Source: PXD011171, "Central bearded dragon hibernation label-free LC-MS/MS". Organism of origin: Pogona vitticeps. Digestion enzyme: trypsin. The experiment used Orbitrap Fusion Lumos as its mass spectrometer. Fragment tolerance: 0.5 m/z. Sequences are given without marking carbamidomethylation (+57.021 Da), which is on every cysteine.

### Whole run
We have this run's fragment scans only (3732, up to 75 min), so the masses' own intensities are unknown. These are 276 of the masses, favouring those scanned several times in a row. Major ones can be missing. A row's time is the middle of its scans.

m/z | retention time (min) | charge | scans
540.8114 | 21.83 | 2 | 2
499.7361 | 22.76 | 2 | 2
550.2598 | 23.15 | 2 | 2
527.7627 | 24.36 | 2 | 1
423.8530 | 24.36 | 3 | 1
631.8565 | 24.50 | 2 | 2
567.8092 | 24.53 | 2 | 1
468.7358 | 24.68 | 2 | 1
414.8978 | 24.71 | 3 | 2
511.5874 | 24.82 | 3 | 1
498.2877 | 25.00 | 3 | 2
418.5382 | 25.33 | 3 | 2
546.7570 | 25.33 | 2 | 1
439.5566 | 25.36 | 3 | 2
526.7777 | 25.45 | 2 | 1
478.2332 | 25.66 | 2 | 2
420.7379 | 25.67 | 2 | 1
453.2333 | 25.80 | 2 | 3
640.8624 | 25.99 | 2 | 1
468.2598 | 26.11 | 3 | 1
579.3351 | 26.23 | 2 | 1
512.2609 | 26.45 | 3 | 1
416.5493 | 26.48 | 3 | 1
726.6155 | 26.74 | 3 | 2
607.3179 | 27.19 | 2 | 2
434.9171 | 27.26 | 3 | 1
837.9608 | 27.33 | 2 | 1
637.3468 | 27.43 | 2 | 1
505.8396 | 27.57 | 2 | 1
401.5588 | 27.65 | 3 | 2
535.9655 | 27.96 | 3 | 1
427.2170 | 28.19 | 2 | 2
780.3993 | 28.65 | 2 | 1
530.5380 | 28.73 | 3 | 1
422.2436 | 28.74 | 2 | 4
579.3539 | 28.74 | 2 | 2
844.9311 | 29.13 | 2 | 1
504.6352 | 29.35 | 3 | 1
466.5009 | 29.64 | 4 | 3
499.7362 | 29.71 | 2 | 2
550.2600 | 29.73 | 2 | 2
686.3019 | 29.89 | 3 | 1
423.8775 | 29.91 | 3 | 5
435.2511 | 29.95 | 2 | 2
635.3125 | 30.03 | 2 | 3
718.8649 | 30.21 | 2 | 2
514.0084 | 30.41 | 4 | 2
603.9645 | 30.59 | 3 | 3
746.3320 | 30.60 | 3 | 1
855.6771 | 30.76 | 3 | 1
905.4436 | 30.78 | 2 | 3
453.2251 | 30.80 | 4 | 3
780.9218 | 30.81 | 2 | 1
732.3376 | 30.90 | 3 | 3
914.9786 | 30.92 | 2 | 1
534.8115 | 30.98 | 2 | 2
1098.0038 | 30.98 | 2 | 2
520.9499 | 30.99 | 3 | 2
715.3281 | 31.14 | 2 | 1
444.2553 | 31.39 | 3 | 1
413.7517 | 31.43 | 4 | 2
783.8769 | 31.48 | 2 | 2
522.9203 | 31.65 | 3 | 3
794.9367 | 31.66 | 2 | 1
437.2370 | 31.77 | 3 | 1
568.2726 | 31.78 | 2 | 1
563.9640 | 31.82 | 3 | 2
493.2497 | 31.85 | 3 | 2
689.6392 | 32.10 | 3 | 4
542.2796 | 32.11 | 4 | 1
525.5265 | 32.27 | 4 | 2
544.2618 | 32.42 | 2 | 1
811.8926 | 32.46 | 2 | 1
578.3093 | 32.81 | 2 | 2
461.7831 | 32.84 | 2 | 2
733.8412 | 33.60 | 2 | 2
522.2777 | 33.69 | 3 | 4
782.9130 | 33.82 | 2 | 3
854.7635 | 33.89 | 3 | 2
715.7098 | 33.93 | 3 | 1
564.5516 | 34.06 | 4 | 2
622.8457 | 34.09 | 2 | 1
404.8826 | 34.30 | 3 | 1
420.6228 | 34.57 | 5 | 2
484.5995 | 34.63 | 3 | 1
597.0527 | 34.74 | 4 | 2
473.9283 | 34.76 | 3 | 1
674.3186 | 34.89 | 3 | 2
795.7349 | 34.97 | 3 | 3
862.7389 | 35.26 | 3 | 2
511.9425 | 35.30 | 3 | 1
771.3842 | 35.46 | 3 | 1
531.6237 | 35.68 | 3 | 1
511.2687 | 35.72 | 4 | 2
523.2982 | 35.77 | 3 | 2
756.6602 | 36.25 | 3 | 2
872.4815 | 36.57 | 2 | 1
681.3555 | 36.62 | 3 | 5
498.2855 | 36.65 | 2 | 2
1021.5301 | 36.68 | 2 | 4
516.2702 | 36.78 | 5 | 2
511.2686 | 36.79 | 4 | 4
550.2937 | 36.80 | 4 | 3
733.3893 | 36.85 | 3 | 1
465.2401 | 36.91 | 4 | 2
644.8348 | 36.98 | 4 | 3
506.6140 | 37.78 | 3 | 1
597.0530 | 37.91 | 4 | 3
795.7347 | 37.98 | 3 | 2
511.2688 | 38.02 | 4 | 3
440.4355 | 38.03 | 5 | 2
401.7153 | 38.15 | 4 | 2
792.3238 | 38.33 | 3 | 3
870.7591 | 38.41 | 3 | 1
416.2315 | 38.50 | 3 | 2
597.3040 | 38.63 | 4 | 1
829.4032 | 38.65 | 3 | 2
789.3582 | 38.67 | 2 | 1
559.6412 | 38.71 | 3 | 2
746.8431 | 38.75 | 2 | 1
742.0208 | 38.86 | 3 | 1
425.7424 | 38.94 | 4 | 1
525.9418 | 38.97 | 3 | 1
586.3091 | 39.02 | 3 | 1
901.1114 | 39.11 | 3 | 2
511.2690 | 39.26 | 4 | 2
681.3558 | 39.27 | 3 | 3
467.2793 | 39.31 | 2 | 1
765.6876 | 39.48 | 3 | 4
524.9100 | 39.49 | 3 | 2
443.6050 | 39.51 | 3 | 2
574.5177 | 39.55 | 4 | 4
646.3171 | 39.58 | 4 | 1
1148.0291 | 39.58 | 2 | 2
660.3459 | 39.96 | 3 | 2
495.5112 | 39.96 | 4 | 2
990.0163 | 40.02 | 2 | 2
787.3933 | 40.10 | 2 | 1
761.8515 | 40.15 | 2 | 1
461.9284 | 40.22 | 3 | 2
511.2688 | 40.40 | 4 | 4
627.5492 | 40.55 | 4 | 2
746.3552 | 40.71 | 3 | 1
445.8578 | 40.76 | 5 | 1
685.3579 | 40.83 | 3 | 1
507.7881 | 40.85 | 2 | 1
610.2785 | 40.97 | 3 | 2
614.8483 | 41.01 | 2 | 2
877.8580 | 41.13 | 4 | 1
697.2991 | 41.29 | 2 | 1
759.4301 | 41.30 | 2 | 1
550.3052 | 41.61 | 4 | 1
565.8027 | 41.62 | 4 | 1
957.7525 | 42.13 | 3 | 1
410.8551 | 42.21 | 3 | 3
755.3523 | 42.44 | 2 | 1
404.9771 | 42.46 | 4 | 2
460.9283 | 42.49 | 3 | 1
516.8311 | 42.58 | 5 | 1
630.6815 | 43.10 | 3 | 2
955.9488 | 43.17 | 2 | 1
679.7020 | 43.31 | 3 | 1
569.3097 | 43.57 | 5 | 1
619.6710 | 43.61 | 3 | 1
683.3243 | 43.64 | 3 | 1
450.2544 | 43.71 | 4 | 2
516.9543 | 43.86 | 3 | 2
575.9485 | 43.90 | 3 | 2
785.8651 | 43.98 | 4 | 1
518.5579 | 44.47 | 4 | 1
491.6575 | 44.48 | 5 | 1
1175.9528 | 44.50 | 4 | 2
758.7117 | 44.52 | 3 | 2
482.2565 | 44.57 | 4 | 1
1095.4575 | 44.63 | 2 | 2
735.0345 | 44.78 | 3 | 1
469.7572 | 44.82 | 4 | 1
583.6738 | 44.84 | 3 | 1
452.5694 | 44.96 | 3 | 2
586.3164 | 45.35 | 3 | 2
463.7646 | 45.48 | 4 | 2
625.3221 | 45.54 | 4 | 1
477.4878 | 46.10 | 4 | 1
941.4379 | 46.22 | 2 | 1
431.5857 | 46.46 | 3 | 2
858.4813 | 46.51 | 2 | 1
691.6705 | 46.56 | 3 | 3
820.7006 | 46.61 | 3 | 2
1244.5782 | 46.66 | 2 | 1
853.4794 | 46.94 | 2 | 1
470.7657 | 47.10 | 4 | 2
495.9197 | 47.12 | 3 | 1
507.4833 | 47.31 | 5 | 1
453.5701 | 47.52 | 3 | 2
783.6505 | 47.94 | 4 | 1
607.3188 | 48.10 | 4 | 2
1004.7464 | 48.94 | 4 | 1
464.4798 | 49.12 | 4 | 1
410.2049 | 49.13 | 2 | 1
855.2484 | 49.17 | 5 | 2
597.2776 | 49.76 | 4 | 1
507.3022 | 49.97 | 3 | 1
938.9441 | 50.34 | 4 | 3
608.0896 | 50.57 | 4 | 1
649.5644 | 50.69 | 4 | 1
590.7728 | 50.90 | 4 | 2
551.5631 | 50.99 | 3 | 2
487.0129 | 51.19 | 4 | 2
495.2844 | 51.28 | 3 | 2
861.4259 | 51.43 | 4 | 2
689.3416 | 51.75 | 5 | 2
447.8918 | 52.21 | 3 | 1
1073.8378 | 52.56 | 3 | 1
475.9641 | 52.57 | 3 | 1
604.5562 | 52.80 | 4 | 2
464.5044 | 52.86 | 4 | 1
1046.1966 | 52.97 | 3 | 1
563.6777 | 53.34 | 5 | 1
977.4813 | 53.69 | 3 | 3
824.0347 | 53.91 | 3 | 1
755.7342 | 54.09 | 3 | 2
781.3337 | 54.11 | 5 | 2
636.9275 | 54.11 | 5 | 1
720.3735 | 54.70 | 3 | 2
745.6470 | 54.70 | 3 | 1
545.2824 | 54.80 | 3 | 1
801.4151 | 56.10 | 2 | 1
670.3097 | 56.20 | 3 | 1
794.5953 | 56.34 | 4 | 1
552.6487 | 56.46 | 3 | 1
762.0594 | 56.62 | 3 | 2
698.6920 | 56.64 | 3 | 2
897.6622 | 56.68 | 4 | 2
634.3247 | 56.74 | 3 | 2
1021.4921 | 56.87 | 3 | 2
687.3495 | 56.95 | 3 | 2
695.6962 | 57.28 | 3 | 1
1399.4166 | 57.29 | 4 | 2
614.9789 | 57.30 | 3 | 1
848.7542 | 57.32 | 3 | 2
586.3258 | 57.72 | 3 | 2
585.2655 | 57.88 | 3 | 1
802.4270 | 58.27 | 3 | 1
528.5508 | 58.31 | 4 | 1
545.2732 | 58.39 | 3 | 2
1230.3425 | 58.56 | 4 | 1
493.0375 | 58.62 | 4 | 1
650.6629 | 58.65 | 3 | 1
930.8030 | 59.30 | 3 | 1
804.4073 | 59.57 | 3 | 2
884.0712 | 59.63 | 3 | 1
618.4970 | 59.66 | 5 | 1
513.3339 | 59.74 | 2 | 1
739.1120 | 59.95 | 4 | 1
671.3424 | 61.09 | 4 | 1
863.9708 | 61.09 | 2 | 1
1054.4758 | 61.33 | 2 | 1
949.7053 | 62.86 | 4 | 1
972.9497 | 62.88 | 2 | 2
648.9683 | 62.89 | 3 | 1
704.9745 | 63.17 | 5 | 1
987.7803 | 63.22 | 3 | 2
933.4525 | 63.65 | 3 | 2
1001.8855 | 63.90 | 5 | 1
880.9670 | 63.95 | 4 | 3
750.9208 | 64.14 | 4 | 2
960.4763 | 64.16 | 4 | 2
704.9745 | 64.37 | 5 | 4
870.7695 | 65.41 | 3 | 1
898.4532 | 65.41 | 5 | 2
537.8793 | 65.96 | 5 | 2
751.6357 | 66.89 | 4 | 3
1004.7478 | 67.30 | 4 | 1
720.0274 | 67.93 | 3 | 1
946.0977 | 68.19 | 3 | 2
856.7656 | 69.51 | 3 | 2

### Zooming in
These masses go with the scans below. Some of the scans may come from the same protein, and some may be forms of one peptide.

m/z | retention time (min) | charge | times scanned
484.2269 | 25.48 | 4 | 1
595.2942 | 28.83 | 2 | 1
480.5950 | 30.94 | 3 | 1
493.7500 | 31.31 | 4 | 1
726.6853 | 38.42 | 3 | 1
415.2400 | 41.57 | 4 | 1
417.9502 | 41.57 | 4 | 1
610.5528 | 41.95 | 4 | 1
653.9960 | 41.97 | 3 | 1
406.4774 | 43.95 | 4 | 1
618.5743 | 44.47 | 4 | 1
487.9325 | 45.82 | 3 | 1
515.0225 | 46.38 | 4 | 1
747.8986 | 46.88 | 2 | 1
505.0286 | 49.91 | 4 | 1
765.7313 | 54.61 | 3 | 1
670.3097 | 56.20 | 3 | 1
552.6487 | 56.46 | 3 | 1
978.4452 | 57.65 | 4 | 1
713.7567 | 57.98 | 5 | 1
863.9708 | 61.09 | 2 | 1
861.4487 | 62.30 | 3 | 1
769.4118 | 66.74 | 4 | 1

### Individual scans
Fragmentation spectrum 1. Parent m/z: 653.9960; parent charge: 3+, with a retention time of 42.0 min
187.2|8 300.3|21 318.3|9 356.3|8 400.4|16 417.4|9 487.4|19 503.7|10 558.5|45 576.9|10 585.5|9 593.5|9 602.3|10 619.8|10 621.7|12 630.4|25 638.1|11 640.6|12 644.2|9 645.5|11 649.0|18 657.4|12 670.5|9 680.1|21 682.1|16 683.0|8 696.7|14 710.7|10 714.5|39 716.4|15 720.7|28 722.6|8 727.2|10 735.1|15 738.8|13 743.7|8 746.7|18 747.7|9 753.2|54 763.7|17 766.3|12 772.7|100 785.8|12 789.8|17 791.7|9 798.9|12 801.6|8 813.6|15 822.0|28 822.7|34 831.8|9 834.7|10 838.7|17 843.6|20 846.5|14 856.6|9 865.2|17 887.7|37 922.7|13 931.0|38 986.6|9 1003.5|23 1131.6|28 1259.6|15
Proposed peptide: VSMVGQVKQCEGVASPGAR, 99%
Protein: Protein phosphatase methylesterase 1 (PPME1, A0ABM5FVW3)
Ions assigned:
772.7 y_15^2
558.5 y_6
714.5 y_8
931.0 y_18^2
887.7 y_17^2
822.0 y_16^2
1131.6 y_11
630.4 y_12^2
1003.5 y_10
680.1 y_13^2
300.3 b_3-H2O
843.6 y_9
487.4 y_5
400.4 y_4
1259.6 y_12
657.4 y_7
602.3 b_6
417.4 b_4
318.3 b_3
585.5 b_6-NH3
187.2 b_2

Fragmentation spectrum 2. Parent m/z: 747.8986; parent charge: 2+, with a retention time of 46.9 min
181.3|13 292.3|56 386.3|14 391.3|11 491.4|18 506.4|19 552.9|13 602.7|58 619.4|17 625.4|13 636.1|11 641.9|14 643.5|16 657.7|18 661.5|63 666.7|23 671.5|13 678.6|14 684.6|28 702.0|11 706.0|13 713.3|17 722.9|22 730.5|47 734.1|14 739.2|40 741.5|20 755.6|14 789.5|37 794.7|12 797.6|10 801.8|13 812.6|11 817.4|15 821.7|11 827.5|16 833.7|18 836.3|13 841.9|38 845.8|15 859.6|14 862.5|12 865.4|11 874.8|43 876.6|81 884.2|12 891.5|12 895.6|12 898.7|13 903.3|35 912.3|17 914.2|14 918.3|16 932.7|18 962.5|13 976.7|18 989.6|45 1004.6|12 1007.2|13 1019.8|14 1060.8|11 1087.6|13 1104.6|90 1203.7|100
Proposed peptide: YQVDLSKGLTNTR, 99%
Protein: Sodium/potassium-transporting ATPase subunit alpha (LOC110081459, A0ABM5F4D5)
Ions assigned:
1203.7 y_11
1104.6 y_10
876.6 y_8
661.5 y_6
602.7 y_11^2
292.3 b_2
989.6 y_9
739.2 prec-H2O^2
789.5 y_7
666.7 y_12^2
506.4 b_4
491.4 y_4
619.4 b_5
643.5 y_6-H2O
859.6 y_8-NH3
1087.6 b_10-H2O or y_10-NH3
552.9 y_10^2
891.5 b_8
1004.6 b_9
391.3 b_3

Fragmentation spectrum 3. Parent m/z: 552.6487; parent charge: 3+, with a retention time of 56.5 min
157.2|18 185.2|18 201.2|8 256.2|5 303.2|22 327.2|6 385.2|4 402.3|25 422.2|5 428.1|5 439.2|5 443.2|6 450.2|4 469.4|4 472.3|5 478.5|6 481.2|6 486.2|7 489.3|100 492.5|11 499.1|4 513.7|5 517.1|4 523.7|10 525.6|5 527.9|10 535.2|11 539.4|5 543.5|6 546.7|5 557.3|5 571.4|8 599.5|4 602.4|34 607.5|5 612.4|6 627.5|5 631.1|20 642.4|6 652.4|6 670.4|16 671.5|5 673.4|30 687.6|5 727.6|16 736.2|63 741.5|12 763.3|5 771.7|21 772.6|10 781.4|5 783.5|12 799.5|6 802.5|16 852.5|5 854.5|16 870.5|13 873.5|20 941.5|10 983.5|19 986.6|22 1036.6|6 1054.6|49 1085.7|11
Proposed peptide: LAEEKVLAEAISVGAR, 99%
Protein: Tubulin-folding cofactor B (TBCB, A0A6J0T9Z1)
Ions assigned:
489.3 y_5
736.2 y_14^2
1054.6 b_10
602.4 y_6
673.4 y_7
402.3 y_4
303.2 y_3
986.6 y_10
873.5 y_9
983.5 b_9
157.2 a_2 or y_1-H2O
185.2 b_2
670.4 b_6
802.5 y_8
727.6 y_14-H2O^2
854.5 b_8
783.5 b_7
741.5 b_15^2
1085.7 y_11
492.5 b_9^2
527.9 b_10^2
571.4 b_5
652.4 b_6-H2O
1036.6 b_10-H2O
443.2 b_4
642.4 a_6
607.5 y_12^2
671.5 b_6 M+1
472.3 y_5-NH3
385.2 y_4-NH3

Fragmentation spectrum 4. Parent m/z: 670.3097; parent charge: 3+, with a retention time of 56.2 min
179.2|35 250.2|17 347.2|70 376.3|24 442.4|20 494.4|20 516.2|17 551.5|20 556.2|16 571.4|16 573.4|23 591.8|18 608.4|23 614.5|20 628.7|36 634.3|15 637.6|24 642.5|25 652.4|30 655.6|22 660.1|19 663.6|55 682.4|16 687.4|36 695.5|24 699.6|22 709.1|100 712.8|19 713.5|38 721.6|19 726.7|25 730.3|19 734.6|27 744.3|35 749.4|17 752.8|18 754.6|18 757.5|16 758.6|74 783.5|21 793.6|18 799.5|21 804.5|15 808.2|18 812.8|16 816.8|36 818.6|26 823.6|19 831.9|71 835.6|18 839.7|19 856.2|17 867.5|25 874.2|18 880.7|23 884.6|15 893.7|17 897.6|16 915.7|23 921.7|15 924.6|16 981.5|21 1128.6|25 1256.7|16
Proposed peptide: HRFTEPVGGFQCVFPAC, 99%
Protein: Protein phosphatase methylesterase 1 (PPME1, A0ABM5FVW3)
Ions assigned:
709.1 b_12^2
758.6 b_13^2
831.9 b_14^2
347.2 y_3
628.7 b_11^2
179.2 y_1
867.5 b_7
1128.6 b_10
880.7 b_15^2
981.5 b_9
494.4 y_4
250.2 y_2
749.4 b_13-H2O^2
1256.7 b_11
924.6 b_8

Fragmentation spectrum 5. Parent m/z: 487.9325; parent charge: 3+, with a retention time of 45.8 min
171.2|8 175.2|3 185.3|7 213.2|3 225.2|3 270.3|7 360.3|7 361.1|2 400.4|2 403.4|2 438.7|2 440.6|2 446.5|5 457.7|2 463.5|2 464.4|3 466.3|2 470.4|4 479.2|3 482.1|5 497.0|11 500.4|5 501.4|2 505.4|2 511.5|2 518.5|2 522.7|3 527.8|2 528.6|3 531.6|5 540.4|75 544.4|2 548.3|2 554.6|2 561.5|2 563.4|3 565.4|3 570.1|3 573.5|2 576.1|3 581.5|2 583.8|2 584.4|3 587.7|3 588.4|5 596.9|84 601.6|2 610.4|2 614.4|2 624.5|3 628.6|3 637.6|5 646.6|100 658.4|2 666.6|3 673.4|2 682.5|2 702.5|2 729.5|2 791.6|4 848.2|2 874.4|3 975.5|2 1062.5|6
Proposed peptide: GIVISTGDRTVMGR, 99%
Protein: Sodium/potassium-transporting ATPase subunit alpha (LOC110081459, A0ABM5F4D5)
Ions assigned:
646.6 y_12^2
596.9 y_11^2
540.4 y_10^2
497.0 y_9^2
171.2 b_2
270.3 b_3
446.5 y_8^2
470.4 b_5
563.4 y_5
628.6 b_7
175.2 y_1

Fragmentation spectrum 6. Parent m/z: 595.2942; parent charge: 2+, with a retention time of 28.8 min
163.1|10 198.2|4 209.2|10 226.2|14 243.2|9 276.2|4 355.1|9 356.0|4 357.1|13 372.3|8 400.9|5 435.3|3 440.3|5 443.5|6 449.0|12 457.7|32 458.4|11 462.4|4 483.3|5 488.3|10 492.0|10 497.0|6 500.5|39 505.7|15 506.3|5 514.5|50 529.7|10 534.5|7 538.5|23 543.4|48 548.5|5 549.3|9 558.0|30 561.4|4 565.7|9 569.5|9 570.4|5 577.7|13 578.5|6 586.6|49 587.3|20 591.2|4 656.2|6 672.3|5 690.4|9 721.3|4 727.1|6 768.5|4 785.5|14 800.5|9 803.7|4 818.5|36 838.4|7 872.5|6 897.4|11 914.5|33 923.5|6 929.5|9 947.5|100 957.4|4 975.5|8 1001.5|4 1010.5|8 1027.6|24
Proposed peptide: NKEQREEISG, 99%
Protein: Stathmin (STMN3, A0A6J0VBT3)
Ions assigned:
947.5 y_8
514.5 b_8^2
586.6 prec-H2O^2
500.5 b_4
818.5 y_7
914.5 b_7
457.7 b_7^2
558.0 b_9^2
1027.6 b_8
538.5 y_9^2
785.5 b_6
226.2 b_2-NH3
897.4 b_7-NH3
163.1 y_2
929.5 y_8-H2O
355.1 b_3-NH3
243.2 b_2
690.4 y_6
800.5 y_7-H2O
372.3 b_3
1010.5 b_8-NH3
672.3 y_6-H2O
483.3 b_4-NH3
276.2 y_3
768.5 b_6-NH3

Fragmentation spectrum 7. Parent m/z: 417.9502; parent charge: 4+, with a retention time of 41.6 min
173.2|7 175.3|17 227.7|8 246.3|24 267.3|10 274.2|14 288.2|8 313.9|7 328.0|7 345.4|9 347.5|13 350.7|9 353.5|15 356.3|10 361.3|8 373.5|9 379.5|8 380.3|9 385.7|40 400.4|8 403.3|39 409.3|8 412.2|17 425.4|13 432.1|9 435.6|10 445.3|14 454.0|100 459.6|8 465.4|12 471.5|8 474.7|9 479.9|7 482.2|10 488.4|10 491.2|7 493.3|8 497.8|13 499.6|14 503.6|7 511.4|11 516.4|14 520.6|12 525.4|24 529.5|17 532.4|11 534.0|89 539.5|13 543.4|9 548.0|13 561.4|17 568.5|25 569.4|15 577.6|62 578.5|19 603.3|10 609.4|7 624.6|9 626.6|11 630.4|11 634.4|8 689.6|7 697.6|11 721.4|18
Proposed peptide: CIELSCGCVRKMR, 99%
Protein: Sodium/potassium-transporting ATPase subunit alpha (LOC110081459, A0ABM5F4D5)
Ions assigned:
454.0 y_7^2
534.0 y_8^2
577.6 y_9^2
403.3 b_3
246.3 a_2
175.3 y_1
516.4 b_4
274.2 b_2
425.4 y_6^2
603.3 b_5
288.2 y_2-H2O
609.4 b_10-H2O^2
689.6 y_5

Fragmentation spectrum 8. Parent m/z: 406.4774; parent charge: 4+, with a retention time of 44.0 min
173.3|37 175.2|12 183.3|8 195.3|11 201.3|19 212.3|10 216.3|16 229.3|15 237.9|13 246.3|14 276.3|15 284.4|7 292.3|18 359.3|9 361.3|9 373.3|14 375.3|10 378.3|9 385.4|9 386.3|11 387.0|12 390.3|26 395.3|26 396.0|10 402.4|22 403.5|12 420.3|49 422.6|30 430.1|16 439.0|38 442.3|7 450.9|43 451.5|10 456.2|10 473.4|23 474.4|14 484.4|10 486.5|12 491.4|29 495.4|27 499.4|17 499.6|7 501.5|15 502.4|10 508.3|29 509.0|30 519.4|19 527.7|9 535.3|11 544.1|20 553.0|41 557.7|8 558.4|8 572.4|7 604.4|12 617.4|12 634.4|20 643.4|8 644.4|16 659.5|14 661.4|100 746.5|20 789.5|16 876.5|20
Relative to scan 2, this peptide measures about 128.10 Da heavier. Recurring here: scan 2's y_4, y_6, y_7, y_8 and y_10^2. Shifted by that mass: scan 2's b_2 to 420.3 (b_3 here), b_3 to 519.4 (b_4 here), b_4 to 634.4 (b_5 here).
Proposed peptide: KYQVDLSKGLTNTR, 99%
Protein: Sodium/potassium-transporting ATPase subunit alpha (LOC110081459, A0ABM5F4D5)
Ions assigned:
661.4 y_6
420.3 b_3
553.0 y_10^2
439.0 y_8^2
491.4 y_4
495.4 y_9^2
395.3 y_7^2
390.3 y_3
634.4 b_5
876.5 y_8
519.4 b_4
292.3 b_2
644.4 y_6-NH3
789.5 y_7
276.3 y_2
501.5 b_9-H2O^2 or b_4-H2O
373.3 y_3-NH3
175.2 y_1
604.4 y_5
617.4 b_5-NH3 or b_11^2

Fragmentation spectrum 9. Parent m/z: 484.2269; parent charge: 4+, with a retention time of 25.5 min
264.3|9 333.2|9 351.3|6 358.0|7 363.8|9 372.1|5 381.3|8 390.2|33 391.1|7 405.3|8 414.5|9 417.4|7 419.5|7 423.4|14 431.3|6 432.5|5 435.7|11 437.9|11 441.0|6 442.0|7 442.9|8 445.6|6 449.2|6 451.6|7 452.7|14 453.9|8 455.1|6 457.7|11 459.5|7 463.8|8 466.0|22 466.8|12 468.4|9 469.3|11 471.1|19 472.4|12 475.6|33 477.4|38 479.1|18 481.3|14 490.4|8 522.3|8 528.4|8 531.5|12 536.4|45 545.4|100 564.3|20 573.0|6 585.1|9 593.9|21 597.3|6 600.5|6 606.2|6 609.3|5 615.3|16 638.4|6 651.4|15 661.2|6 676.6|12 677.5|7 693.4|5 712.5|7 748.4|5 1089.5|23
Proposed peptide: AGQHQSAGHSQPPSSSGSAR, 99%
Protein: 5'-nucleotidase domain-containing protein 2 (NT5DC2, A0ABM5FKD5)
Ions assigned:
545.4 b_11^2
536.4 b_11-H2O^2
477.4 y_5
390.2 y_4
1089.5 b_11
593.9 b_12^2
564.3 y_6
651.4 y_7
481.3 b_10^2
423.4 y_9^2
472.4 b_10-H2O^2
437.9 b_9^2
457.7 b_14^3
333.2 y_3
442.9 y_14^3
522.3 b_5
391.1 y_4 M+1
609.3 b_6
372.1 y_4-H2O
748.4 y_8

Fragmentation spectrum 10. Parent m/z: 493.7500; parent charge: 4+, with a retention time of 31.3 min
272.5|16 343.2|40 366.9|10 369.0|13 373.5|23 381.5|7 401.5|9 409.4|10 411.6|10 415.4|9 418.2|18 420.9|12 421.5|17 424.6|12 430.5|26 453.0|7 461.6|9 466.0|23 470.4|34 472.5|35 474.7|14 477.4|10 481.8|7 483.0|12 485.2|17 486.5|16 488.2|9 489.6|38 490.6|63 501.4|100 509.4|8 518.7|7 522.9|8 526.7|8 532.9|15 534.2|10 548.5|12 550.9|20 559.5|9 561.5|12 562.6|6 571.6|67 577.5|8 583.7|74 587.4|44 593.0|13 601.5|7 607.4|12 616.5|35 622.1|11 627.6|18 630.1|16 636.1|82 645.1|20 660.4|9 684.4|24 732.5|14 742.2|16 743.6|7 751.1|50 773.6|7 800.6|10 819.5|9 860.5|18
Proposed peptide: CSERRRPATSSPDVTPR, 90%
Protein: MAP7 domain-containing protein 1 isoform X1 (MAP7D1, A0ABM5ET74)
Ions assigned:
501.4 b_13^3
636.1 b_11-H2O^2
751.1 b_13^2
587.4 y_5
489.6 prec-H2O^4
472.5 y_4
684.4 y_6
373.5 y_3
645.1 b_11^2
272.5 y_2
800.6 b_14^2
601.5 b_10^2

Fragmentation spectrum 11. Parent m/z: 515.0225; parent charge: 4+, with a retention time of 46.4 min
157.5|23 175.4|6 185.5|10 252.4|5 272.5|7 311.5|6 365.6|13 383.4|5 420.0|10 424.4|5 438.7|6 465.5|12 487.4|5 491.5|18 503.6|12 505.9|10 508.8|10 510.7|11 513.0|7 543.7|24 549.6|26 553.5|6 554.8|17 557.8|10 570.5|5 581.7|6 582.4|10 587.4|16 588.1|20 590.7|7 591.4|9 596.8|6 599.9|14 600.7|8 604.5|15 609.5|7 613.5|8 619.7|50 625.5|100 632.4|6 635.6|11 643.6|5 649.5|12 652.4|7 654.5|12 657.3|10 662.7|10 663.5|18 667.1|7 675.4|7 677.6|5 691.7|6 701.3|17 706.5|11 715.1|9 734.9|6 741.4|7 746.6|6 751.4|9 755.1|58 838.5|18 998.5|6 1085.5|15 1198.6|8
Proposed peptide: ALINHPNVISCPHLGASTR, 99%
Protein: D-3-phosphoglycerate dehydrogenase (PHGDH, A0A6J0V9D8)
Ions assigned:
625.5 y_17^3
755.1 y_14^2
549.6 b_5 or y_15^3
543.7 y_10^2
491.5 y_5
838.5 y_8
587.4 y_6-NH3 or y_16^3
604.5 y_6
1085.5 y_10
599.9 y_11^2
649.5 y_12^2
706.5 y_13^2
510.7 prec-H2O^4
420.0 y_8^2
185.5 b_2
1198.6 y_11
741.4 y_7
998.5 y_9
175.4 y_1

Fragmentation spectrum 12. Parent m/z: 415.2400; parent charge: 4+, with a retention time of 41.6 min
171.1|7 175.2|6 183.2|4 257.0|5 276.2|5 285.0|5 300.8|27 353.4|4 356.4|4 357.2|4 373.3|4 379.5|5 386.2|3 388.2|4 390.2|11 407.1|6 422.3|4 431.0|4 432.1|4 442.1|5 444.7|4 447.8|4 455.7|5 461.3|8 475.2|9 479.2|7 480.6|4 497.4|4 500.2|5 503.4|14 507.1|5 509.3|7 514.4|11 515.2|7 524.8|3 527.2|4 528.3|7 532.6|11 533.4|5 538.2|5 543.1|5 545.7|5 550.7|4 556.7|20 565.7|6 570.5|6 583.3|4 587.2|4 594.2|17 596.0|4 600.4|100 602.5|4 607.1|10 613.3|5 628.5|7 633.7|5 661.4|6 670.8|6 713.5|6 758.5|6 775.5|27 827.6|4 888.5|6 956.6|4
Proposed peptide: AVFKAGQENIPISKR, 99%
Protein: Sodium/potassium-transporting ATPase subunit alpha (LOC110081459, A0ABM5F4D5)
Ions assigned:
600.4 y_5
300.8 y_5^2
503.4 y_4
390.2 y_3
607.1 y_11^2
171.1 b_2
713.5 y_6
175.2 y_1
827.6 y_7
956.6 y_8

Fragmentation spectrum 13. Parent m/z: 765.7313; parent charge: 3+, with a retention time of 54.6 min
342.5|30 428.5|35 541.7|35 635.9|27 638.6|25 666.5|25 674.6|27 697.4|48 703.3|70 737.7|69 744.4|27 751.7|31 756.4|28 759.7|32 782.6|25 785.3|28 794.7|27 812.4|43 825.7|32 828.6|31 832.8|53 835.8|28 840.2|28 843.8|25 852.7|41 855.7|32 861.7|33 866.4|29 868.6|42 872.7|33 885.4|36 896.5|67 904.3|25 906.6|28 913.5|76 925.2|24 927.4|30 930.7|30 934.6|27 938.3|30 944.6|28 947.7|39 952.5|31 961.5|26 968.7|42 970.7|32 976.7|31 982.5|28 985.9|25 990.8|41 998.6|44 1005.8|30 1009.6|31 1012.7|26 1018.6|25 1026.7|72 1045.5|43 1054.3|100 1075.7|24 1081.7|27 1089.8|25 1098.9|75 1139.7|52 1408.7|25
Proposed peptide: GMPAFKPGEKILLTENNLHDA, 90%
Protein: Anamorsin (CIAPIN1, A0A6J0TYQ2)
Ions assigned:
1054.3 y_19^2
913.5 y_8
1026.7 y_9
703.3 y_19^3
896.5 y_16^2
832.8 y_15^2
1139.7 y_10
812.4 y_7
342.5 y_6^2 or y_3
1005.8 y_18^2
666.5 y_6-NH3

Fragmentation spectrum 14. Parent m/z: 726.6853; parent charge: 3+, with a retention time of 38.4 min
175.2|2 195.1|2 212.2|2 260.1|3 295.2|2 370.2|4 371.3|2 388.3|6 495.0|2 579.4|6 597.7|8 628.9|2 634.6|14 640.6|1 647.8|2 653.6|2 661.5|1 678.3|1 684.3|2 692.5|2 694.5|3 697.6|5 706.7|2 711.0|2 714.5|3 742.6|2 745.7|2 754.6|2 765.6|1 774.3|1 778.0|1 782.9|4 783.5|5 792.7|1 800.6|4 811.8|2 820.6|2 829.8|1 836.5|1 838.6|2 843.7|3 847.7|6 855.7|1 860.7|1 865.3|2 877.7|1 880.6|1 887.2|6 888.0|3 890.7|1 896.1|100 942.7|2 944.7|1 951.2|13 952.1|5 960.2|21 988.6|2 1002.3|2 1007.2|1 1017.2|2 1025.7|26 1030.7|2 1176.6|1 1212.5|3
Proposed peptide: KMQPEGNSLGSQRADSMSVR, 99%
Protein: Liprin-alpha-3 isoform X1 (PPFIA3, A0A6J0TQA8)
Ions assigned:
896.1 y_17^2
1025.7 y_19^2
960.2 y_18^2
634.6 y_18-H2O^3
951.2 y_18-H2O^2
388.3 b_3
847.7 y_16^2
579.4 y_5
697.6 y_13^2
782.9 y_15^2
370.2 b_3-H2O
800.6 b_15^2
694.5 y_6
260.1 b_2

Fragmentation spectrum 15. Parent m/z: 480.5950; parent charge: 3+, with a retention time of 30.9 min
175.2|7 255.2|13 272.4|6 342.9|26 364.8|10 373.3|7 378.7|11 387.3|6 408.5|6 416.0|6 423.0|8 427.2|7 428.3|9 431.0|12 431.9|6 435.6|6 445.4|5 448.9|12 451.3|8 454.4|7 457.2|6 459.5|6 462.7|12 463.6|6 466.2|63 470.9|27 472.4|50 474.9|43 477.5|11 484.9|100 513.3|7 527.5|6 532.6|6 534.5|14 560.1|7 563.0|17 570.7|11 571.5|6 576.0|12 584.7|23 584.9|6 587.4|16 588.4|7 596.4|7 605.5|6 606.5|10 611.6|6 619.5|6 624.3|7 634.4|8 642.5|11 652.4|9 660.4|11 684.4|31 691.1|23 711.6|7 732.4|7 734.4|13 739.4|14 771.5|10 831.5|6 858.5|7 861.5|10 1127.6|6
Against scan 10, this peptide measures about 532.21 Da lighter. The peaks in common include that scan's y_2, y_3, y_4, y_5 and y_6. Shifted by that mass, divided by the ion's charge: scan 10's b_11^2 to 378.7 (b_7^2 here), b_13^2 to 484.9 (b_9^2 here), b_14^2 to 534.5 (b_10^2 here).
Proposed peptide: RRPATSSPDVTPR, 99%
Protein: MAP7 domain-containing protein 1 isoform X1 (MAP7D1, A0ABM5ET74)
Ions assigned:
484.9 b_9^2
472.4 y_4
474.9 prec-H2O^3
684.4 y_6
342.9 y_6^2
584.7 b_11^2
587.4 y_5
534.5 b_10^2
255.2 y_2-NH3
576.0 b_11-H2O^2
642.5 y_12^2
378.7 b_7^2
771.5 y_7
427.2 b_8^2
175.2 y_1
373.3 y_3
454.4 y_4-H2O
588.4 y_5 M+1
858.5 y_8
272.4 y_2
1127.6 y_11

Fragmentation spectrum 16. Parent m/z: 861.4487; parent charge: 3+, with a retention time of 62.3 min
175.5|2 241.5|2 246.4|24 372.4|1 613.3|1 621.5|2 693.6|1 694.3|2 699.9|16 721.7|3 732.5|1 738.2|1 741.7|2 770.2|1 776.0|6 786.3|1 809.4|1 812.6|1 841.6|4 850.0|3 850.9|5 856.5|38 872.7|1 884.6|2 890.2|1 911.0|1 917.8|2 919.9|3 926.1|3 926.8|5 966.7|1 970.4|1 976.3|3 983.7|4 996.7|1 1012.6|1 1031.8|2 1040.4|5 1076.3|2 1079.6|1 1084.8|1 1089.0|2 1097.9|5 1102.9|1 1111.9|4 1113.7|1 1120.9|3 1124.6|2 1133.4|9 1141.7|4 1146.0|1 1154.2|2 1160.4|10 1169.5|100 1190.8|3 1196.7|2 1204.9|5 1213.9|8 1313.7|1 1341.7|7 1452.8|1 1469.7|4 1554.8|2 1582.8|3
Proposed peptide: unassigned

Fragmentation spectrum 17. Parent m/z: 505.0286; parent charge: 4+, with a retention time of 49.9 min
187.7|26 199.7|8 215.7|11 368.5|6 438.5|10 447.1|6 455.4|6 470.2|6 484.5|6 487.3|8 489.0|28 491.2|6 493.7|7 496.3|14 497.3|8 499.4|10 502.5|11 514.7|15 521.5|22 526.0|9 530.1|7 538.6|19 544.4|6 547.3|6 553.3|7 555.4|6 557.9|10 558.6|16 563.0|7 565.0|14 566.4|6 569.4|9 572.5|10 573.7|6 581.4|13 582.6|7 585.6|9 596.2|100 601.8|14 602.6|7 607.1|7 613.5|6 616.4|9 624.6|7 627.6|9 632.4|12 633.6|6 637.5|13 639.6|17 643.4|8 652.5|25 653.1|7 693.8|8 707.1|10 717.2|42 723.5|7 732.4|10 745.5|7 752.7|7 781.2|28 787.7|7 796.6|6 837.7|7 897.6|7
Proposed peptide: TLEIKELDVTSQESIRR, 99%
Protein: Retinol dehydrogenase 8-like (LOC110077992, A0A6J0TIA5)
Ions assigned:
596.2 y_10^2
717.2 y_12^2
489.0 y_8^2
781.2 y_13^2
652.5 y_11^2
521.5 b_9^2
538.6 y_9^2
639.6 y_16^3
438.5 y_7^2
837.7 y_14^2

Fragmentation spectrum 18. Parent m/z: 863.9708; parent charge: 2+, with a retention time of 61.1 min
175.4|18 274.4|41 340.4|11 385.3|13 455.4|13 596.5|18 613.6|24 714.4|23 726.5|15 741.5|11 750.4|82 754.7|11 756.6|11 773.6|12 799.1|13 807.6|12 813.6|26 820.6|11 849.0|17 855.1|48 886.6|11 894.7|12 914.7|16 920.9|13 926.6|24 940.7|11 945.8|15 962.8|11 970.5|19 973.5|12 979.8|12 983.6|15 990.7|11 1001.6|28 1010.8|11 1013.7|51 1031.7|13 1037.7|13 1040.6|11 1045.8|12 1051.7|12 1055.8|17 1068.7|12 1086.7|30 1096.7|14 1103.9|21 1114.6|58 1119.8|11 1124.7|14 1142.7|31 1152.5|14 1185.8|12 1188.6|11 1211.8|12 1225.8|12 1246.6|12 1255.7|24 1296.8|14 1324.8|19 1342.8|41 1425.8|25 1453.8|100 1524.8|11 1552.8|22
Proposed peptide: (ac)-ADRSLESLSLPLEVR, 99%
Protein: Disco-interacting protein 2 homolog C isoform X1 (DIP2C, A0ABM5GN10)
Ions assigned:
1453.8 b_13
750.4 y_13^2
1114.6 b_10
1013.7 y_9
855.1 prec-H2O^2
274.4 y_2
1342.8 y_12
1142.7 y_10
1086.7 a_10
1001.6 b_9
813.6 y_7
1425.8 a_13
1255.7 y_11
926.6 y_8
613.6 y_5
714.4 b_6
1552.8 b_14
1324.8 b_12
596.5 y_5-NH3
914.7 b_8
983.6 b_9-H2O
726.5 y_6
1096.7 b_10-H2O
1296.8 a_12
1124.7 y_10-H2O
385.3 b_3 or y_3-H2O
455.4 b_4-NH3
973.5 a_9
807.6 y_14^2
1211.8 b_11

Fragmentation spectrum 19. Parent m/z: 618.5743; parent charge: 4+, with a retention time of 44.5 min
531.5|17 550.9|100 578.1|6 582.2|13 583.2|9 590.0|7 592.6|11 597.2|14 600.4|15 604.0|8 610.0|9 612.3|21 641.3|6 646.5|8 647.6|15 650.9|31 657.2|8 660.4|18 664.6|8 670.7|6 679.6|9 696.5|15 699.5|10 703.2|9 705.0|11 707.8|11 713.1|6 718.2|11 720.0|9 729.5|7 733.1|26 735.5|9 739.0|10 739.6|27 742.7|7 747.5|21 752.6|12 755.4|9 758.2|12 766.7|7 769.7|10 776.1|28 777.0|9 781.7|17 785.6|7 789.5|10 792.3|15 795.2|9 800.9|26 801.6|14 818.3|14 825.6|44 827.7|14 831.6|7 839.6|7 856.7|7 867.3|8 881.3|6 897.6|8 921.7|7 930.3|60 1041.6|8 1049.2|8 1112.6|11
Proposed peptide: AGQENIPISKRDTAGDASESALLK, 99%
Protein: Sodium/potassium-transporting ATPase subunit alpha (LOC110081459, A0ABM5F4D5)
Ions assigned:
930.3 y_18^2
747.5 y_7
660.4 y_6
781.7 y_15^2
531.5 y_5 or y_11^2
818.3 y_8 or b_16-H2O^2
827.7 b_16^2
729.5 y_7-H2O

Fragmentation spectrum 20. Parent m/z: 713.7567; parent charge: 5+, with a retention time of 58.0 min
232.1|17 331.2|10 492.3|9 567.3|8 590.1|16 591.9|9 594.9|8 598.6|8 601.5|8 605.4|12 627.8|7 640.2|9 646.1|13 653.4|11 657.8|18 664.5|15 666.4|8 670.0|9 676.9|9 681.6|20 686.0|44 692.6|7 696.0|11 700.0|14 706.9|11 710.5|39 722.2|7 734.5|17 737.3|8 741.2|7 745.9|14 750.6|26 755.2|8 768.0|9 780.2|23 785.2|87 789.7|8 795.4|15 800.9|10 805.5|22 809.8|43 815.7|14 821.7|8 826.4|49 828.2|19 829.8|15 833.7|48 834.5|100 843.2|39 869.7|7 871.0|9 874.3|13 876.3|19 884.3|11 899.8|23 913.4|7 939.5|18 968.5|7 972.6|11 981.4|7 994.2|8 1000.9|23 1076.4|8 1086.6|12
Proposed peptide: ACVVHGSDLKDMTSEHLDEILKNHTEIVFAR, 99%
Protein: Sodium/potassium-transporting ATPase subunit alpha (LOC110081459, A0ABM5F4D5)
Ions assigned:
826.4 b_8
833.7 y_21^3
843.2 y_14^2
710.5 prec-H2O^5
899.8 y_15^2
939.5 b_9
734.5 y_6
232.1 b_2
795.4 y_20^3
664.5 y_11^2
1086.6 y_9
605.4 y_5
972.6 y_8
884.3 b_16^2
331.2 b_3
492.3 y_4
591.9 b_11^2
567.3 b_5
1076.4 y_18^2
627.8 b_17^3
981.4 y_25^3

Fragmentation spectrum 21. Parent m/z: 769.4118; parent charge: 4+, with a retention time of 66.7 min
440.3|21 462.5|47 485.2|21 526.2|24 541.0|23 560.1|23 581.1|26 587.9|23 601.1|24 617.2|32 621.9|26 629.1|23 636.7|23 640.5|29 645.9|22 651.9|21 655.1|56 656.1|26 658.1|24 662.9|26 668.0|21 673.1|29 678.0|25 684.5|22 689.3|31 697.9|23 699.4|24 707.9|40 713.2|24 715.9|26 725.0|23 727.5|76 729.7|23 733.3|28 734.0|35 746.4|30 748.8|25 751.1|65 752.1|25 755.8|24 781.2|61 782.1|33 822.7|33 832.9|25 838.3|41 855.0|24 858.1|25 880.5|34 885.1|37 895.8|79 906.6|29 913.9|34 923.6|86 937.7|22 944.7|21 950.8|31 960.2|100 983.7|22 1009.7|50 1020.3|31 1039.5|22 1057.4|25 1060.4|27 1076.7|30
Proposed peptide: GVGIISEGNETVEDIAARLNIPVNQVNPR, 99%
Protein: Sodium/potassium-transporting ATPase subunit alpha (LOC110081459, A0ABM5F4D5)
Ions assigned:
960.2 y_17^2
923.6 y_8
895.8 y_16^2
727.5 y_6
1009.7 y_18^2
462.5 y_8^2
838.3 y_15^2
1020.3 b_20^2
1076.7 b_21^2
906.6 b_18^2
1060.4 y_19^2
1057.4 b_11
713.2 b_8
1039.5 b_11-H2O
440.3 b_5
485.2 y_4

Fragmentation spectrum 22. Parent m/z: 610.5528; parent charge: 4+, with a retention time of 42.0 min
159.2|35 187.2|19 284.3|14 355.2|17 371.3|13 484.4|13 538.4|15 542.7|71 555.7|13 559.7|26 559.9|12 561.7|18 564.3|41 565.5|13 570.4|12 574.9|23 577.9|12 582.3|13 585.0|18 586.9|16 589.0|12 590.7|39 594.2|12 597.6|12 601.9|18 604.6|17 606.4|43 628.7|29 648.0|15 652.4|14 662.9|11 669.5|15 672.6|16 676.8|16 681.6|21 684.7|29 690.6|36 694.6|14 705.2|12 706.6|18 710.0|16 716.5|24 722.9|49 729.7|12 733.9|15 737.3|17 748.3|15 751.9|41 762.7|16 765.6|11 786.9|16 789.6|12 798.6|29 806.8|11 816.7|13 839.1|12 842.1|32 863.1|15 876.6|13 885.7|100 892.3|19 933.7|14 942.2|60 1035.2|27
Proposed peptide: SVSPWLSSGSVNHETKATKTEGH, 99%
Protein: Neuronal vesicle trafficking-associated protein 2 (NSG2, A0A6J0UNT8)
Ions assigned:
885.7 y_17^2
942.2 y_18^2
722.9 y_20^3
606.4 prec-H2O^4
751.9 y_21^3
590.7 y_17^3
690.6 y_19^3
159.2 W immonium
842.1 y_16^2
798.6 y_15^2
1035.2 y_19^2
187.2 b_2
676.8 y_12^2
652.4 b_6-H2O
371.3 b_4

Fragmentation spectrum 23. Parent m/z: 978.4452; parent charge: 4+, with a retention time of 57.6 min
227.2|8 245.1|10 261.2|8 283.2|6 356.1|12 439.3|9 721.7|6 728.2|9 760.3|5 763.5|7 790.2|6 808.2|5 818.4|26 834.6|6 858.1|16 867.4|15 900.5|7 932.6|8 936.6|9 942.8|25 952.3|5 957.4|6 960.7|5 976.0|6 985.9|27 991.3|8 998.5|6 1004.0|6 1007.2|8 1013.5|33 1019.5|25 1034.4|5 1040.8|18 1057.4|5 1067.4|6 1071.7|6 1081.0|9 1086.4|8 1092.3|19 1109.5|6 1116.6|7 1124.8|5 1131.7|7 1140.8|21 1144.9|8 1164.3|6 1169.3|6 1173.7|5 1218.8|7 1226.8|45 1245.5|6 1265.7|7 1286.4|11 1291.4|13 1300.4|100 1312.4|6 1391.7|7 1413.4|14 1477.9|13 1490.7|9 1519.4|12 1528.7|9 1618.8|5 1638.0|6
Proposed peptide: YFECQPKYGAFVKPQHVTVGDFPEETYGLEDEM, 99%
Protein: Tubulin-folding cofactor B (TBCB, A0A6J0T9Z1)
Ions assigned:
1300.4 b_22^2
1226.8 b_21^2
1013.5 b_26-H2O^3 or b_26-NH3^3
818.4 b_21^3
942.8 b_24^3
1019.5 b_26^3
1140.8 b_19^2
1040.8 b_17^2
867.4 b_22^3
1413.4 b_24^2
1477.9 b_25^2
1291.4 b_22-H2O^2
1519.4 b_26-H2O^2
1490.7 b_12
728.2 b_5
1528.7 b_26^2
991.3 b_16^2
261.2 y_2-H2O
932.6 y_25^3
1086.4 y_9
1131.7 b_19-H2O^2
1391.7 b_11
1116.6 b_8
1312.4 y_11
957.4 y_8
283.2 a_2
1169.3 b_20^2
1034.4 y_18^2
1618.8 b_13
808.2 b_6-NH3

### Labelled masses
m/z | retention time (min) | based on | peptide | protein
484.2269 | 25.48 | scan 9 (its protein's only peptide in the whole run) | AGQHQSAGHSQPPSSSGSAR | NT5DC2 (rests on one peptide)
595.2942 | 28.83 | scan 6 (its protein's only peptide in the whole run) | NKEQREEISG | STMN3 (rests on one peptide)
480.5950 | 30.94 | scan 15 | RRPATSSPDVTPR | MAP7D1
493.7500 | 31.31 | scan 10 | CSERRRPATSSPDVTPR | MAP7D1
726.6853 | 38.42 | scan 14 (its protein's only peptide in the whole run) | KMQPEGNSLGSQRADSMSVR | PPFIA3 (rests on one peptide)
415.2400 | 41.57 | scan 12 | AVFKAGQENIPISKR | Sodium/potassium-transporting ATPase subunit alpha (A0ABM5F4D5)
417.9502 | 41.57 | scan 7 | CIELSCGCVRKMR | Sodium/potassium-transporting ATPase subunit alpha (A0ABM5F4D5)
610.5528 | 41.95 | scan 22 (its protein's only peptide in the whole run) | SVSPWLSSGSVNHETKATKTEGH | NSG2 (rests on one peptide)
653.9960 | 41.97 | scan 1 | VSMVGQVKQCEGVASPGAR | PPME1
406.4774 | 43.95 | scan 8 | KYQVDLSKGLTNTR | Sodium/potassium-transporting ATPase subunit alpha (A0ABM5F4D5)
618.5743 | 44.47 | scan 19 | AGQENIPISKRDTAGDASESALLK | Sodium/potassium-transporting ATPase subunit alpha (A0ABM5F4D5)
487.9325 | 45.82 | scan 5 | GIVISTGDRTVMGR | Sodium/potassium-transporting ATPase subunit alpha (A0ABM5F4D5)
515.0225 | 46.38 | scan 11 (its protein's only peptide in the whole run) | ALINHPNVISCPHLGASTR | PHGDH (rests on one peptide)
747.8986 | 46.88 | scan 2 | YQVDLSKGLTNTR | Sodium/potassium-transporting ATPase subunit alpha (A0ABM5F4D5)
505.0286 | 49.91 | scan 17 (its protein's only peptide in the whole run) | TLEIKELDVTSQESIRR | Retinol dehydrogenase 8-like (A0A6J0TIA5) (rests on one peptide)
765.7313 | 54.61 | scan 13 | GMPAFKPGEKILLTENNLHDA | CIAPIN1
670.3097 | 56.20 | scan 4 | HRFTEPVGGFQCVFPAC | PPME1
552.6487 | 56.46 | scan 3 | LAEEKVLAEAISVGAR | TBCB
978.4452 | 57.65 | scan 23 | YFECQPKYGAFVKPQHVTVGDFPEETYGLEDEM | TBCB
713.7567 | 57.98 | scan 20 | ACVVHGSDLKDMTSEHLDEILKNHTEIVFAR | Sodium/potassium-transporting ATPase subunit alpha (A0ABM5F4D5)
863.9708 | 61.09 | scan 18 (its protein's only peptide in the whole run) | (ac)-ADRSLESLSLPLEVR | DIP2C (rests on one peptide)
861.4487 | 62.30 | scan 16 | unassigned | -
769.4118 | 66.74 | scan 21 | GVGIISEGNETVEDIAARLNIPVNQVNPR | Sodium/potassium-transporting ATPase subunit alpha (A0ABM5F4D5)

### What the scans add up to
- Scans 1 and 4: 2 peptides of Protein phosphatase methylesterase 1 (PPME1, A0ABM5FVW3). These scans cover residues 229-247 and 375-391 of its 391 residues.
- Scans 2, 5, 7, 8, 12, 19, 20 and 21: 8 peptides of Sodium/potassium-transporting ATPase subunit alpha (LOC110081459, A0ABM5F4D5). These scans cover residues 59-72, 261-274, 436-476, 634-662 and 666-696 of its 1027 residues.
- Scans 3 and 23: 2 peptides of Tubulin-folding cofactor B (TBCB, A0A6J0T9Z1). These scans cover residues 148-163 and 212-244 of its 244 residues.
- Scans 10 and 15: 2 peptides of MAP7 domain-containing protein 1 isoform X1 (MAP7D1, A0ABM5ET74). These scans cover residues 403-419 of its 855 residues.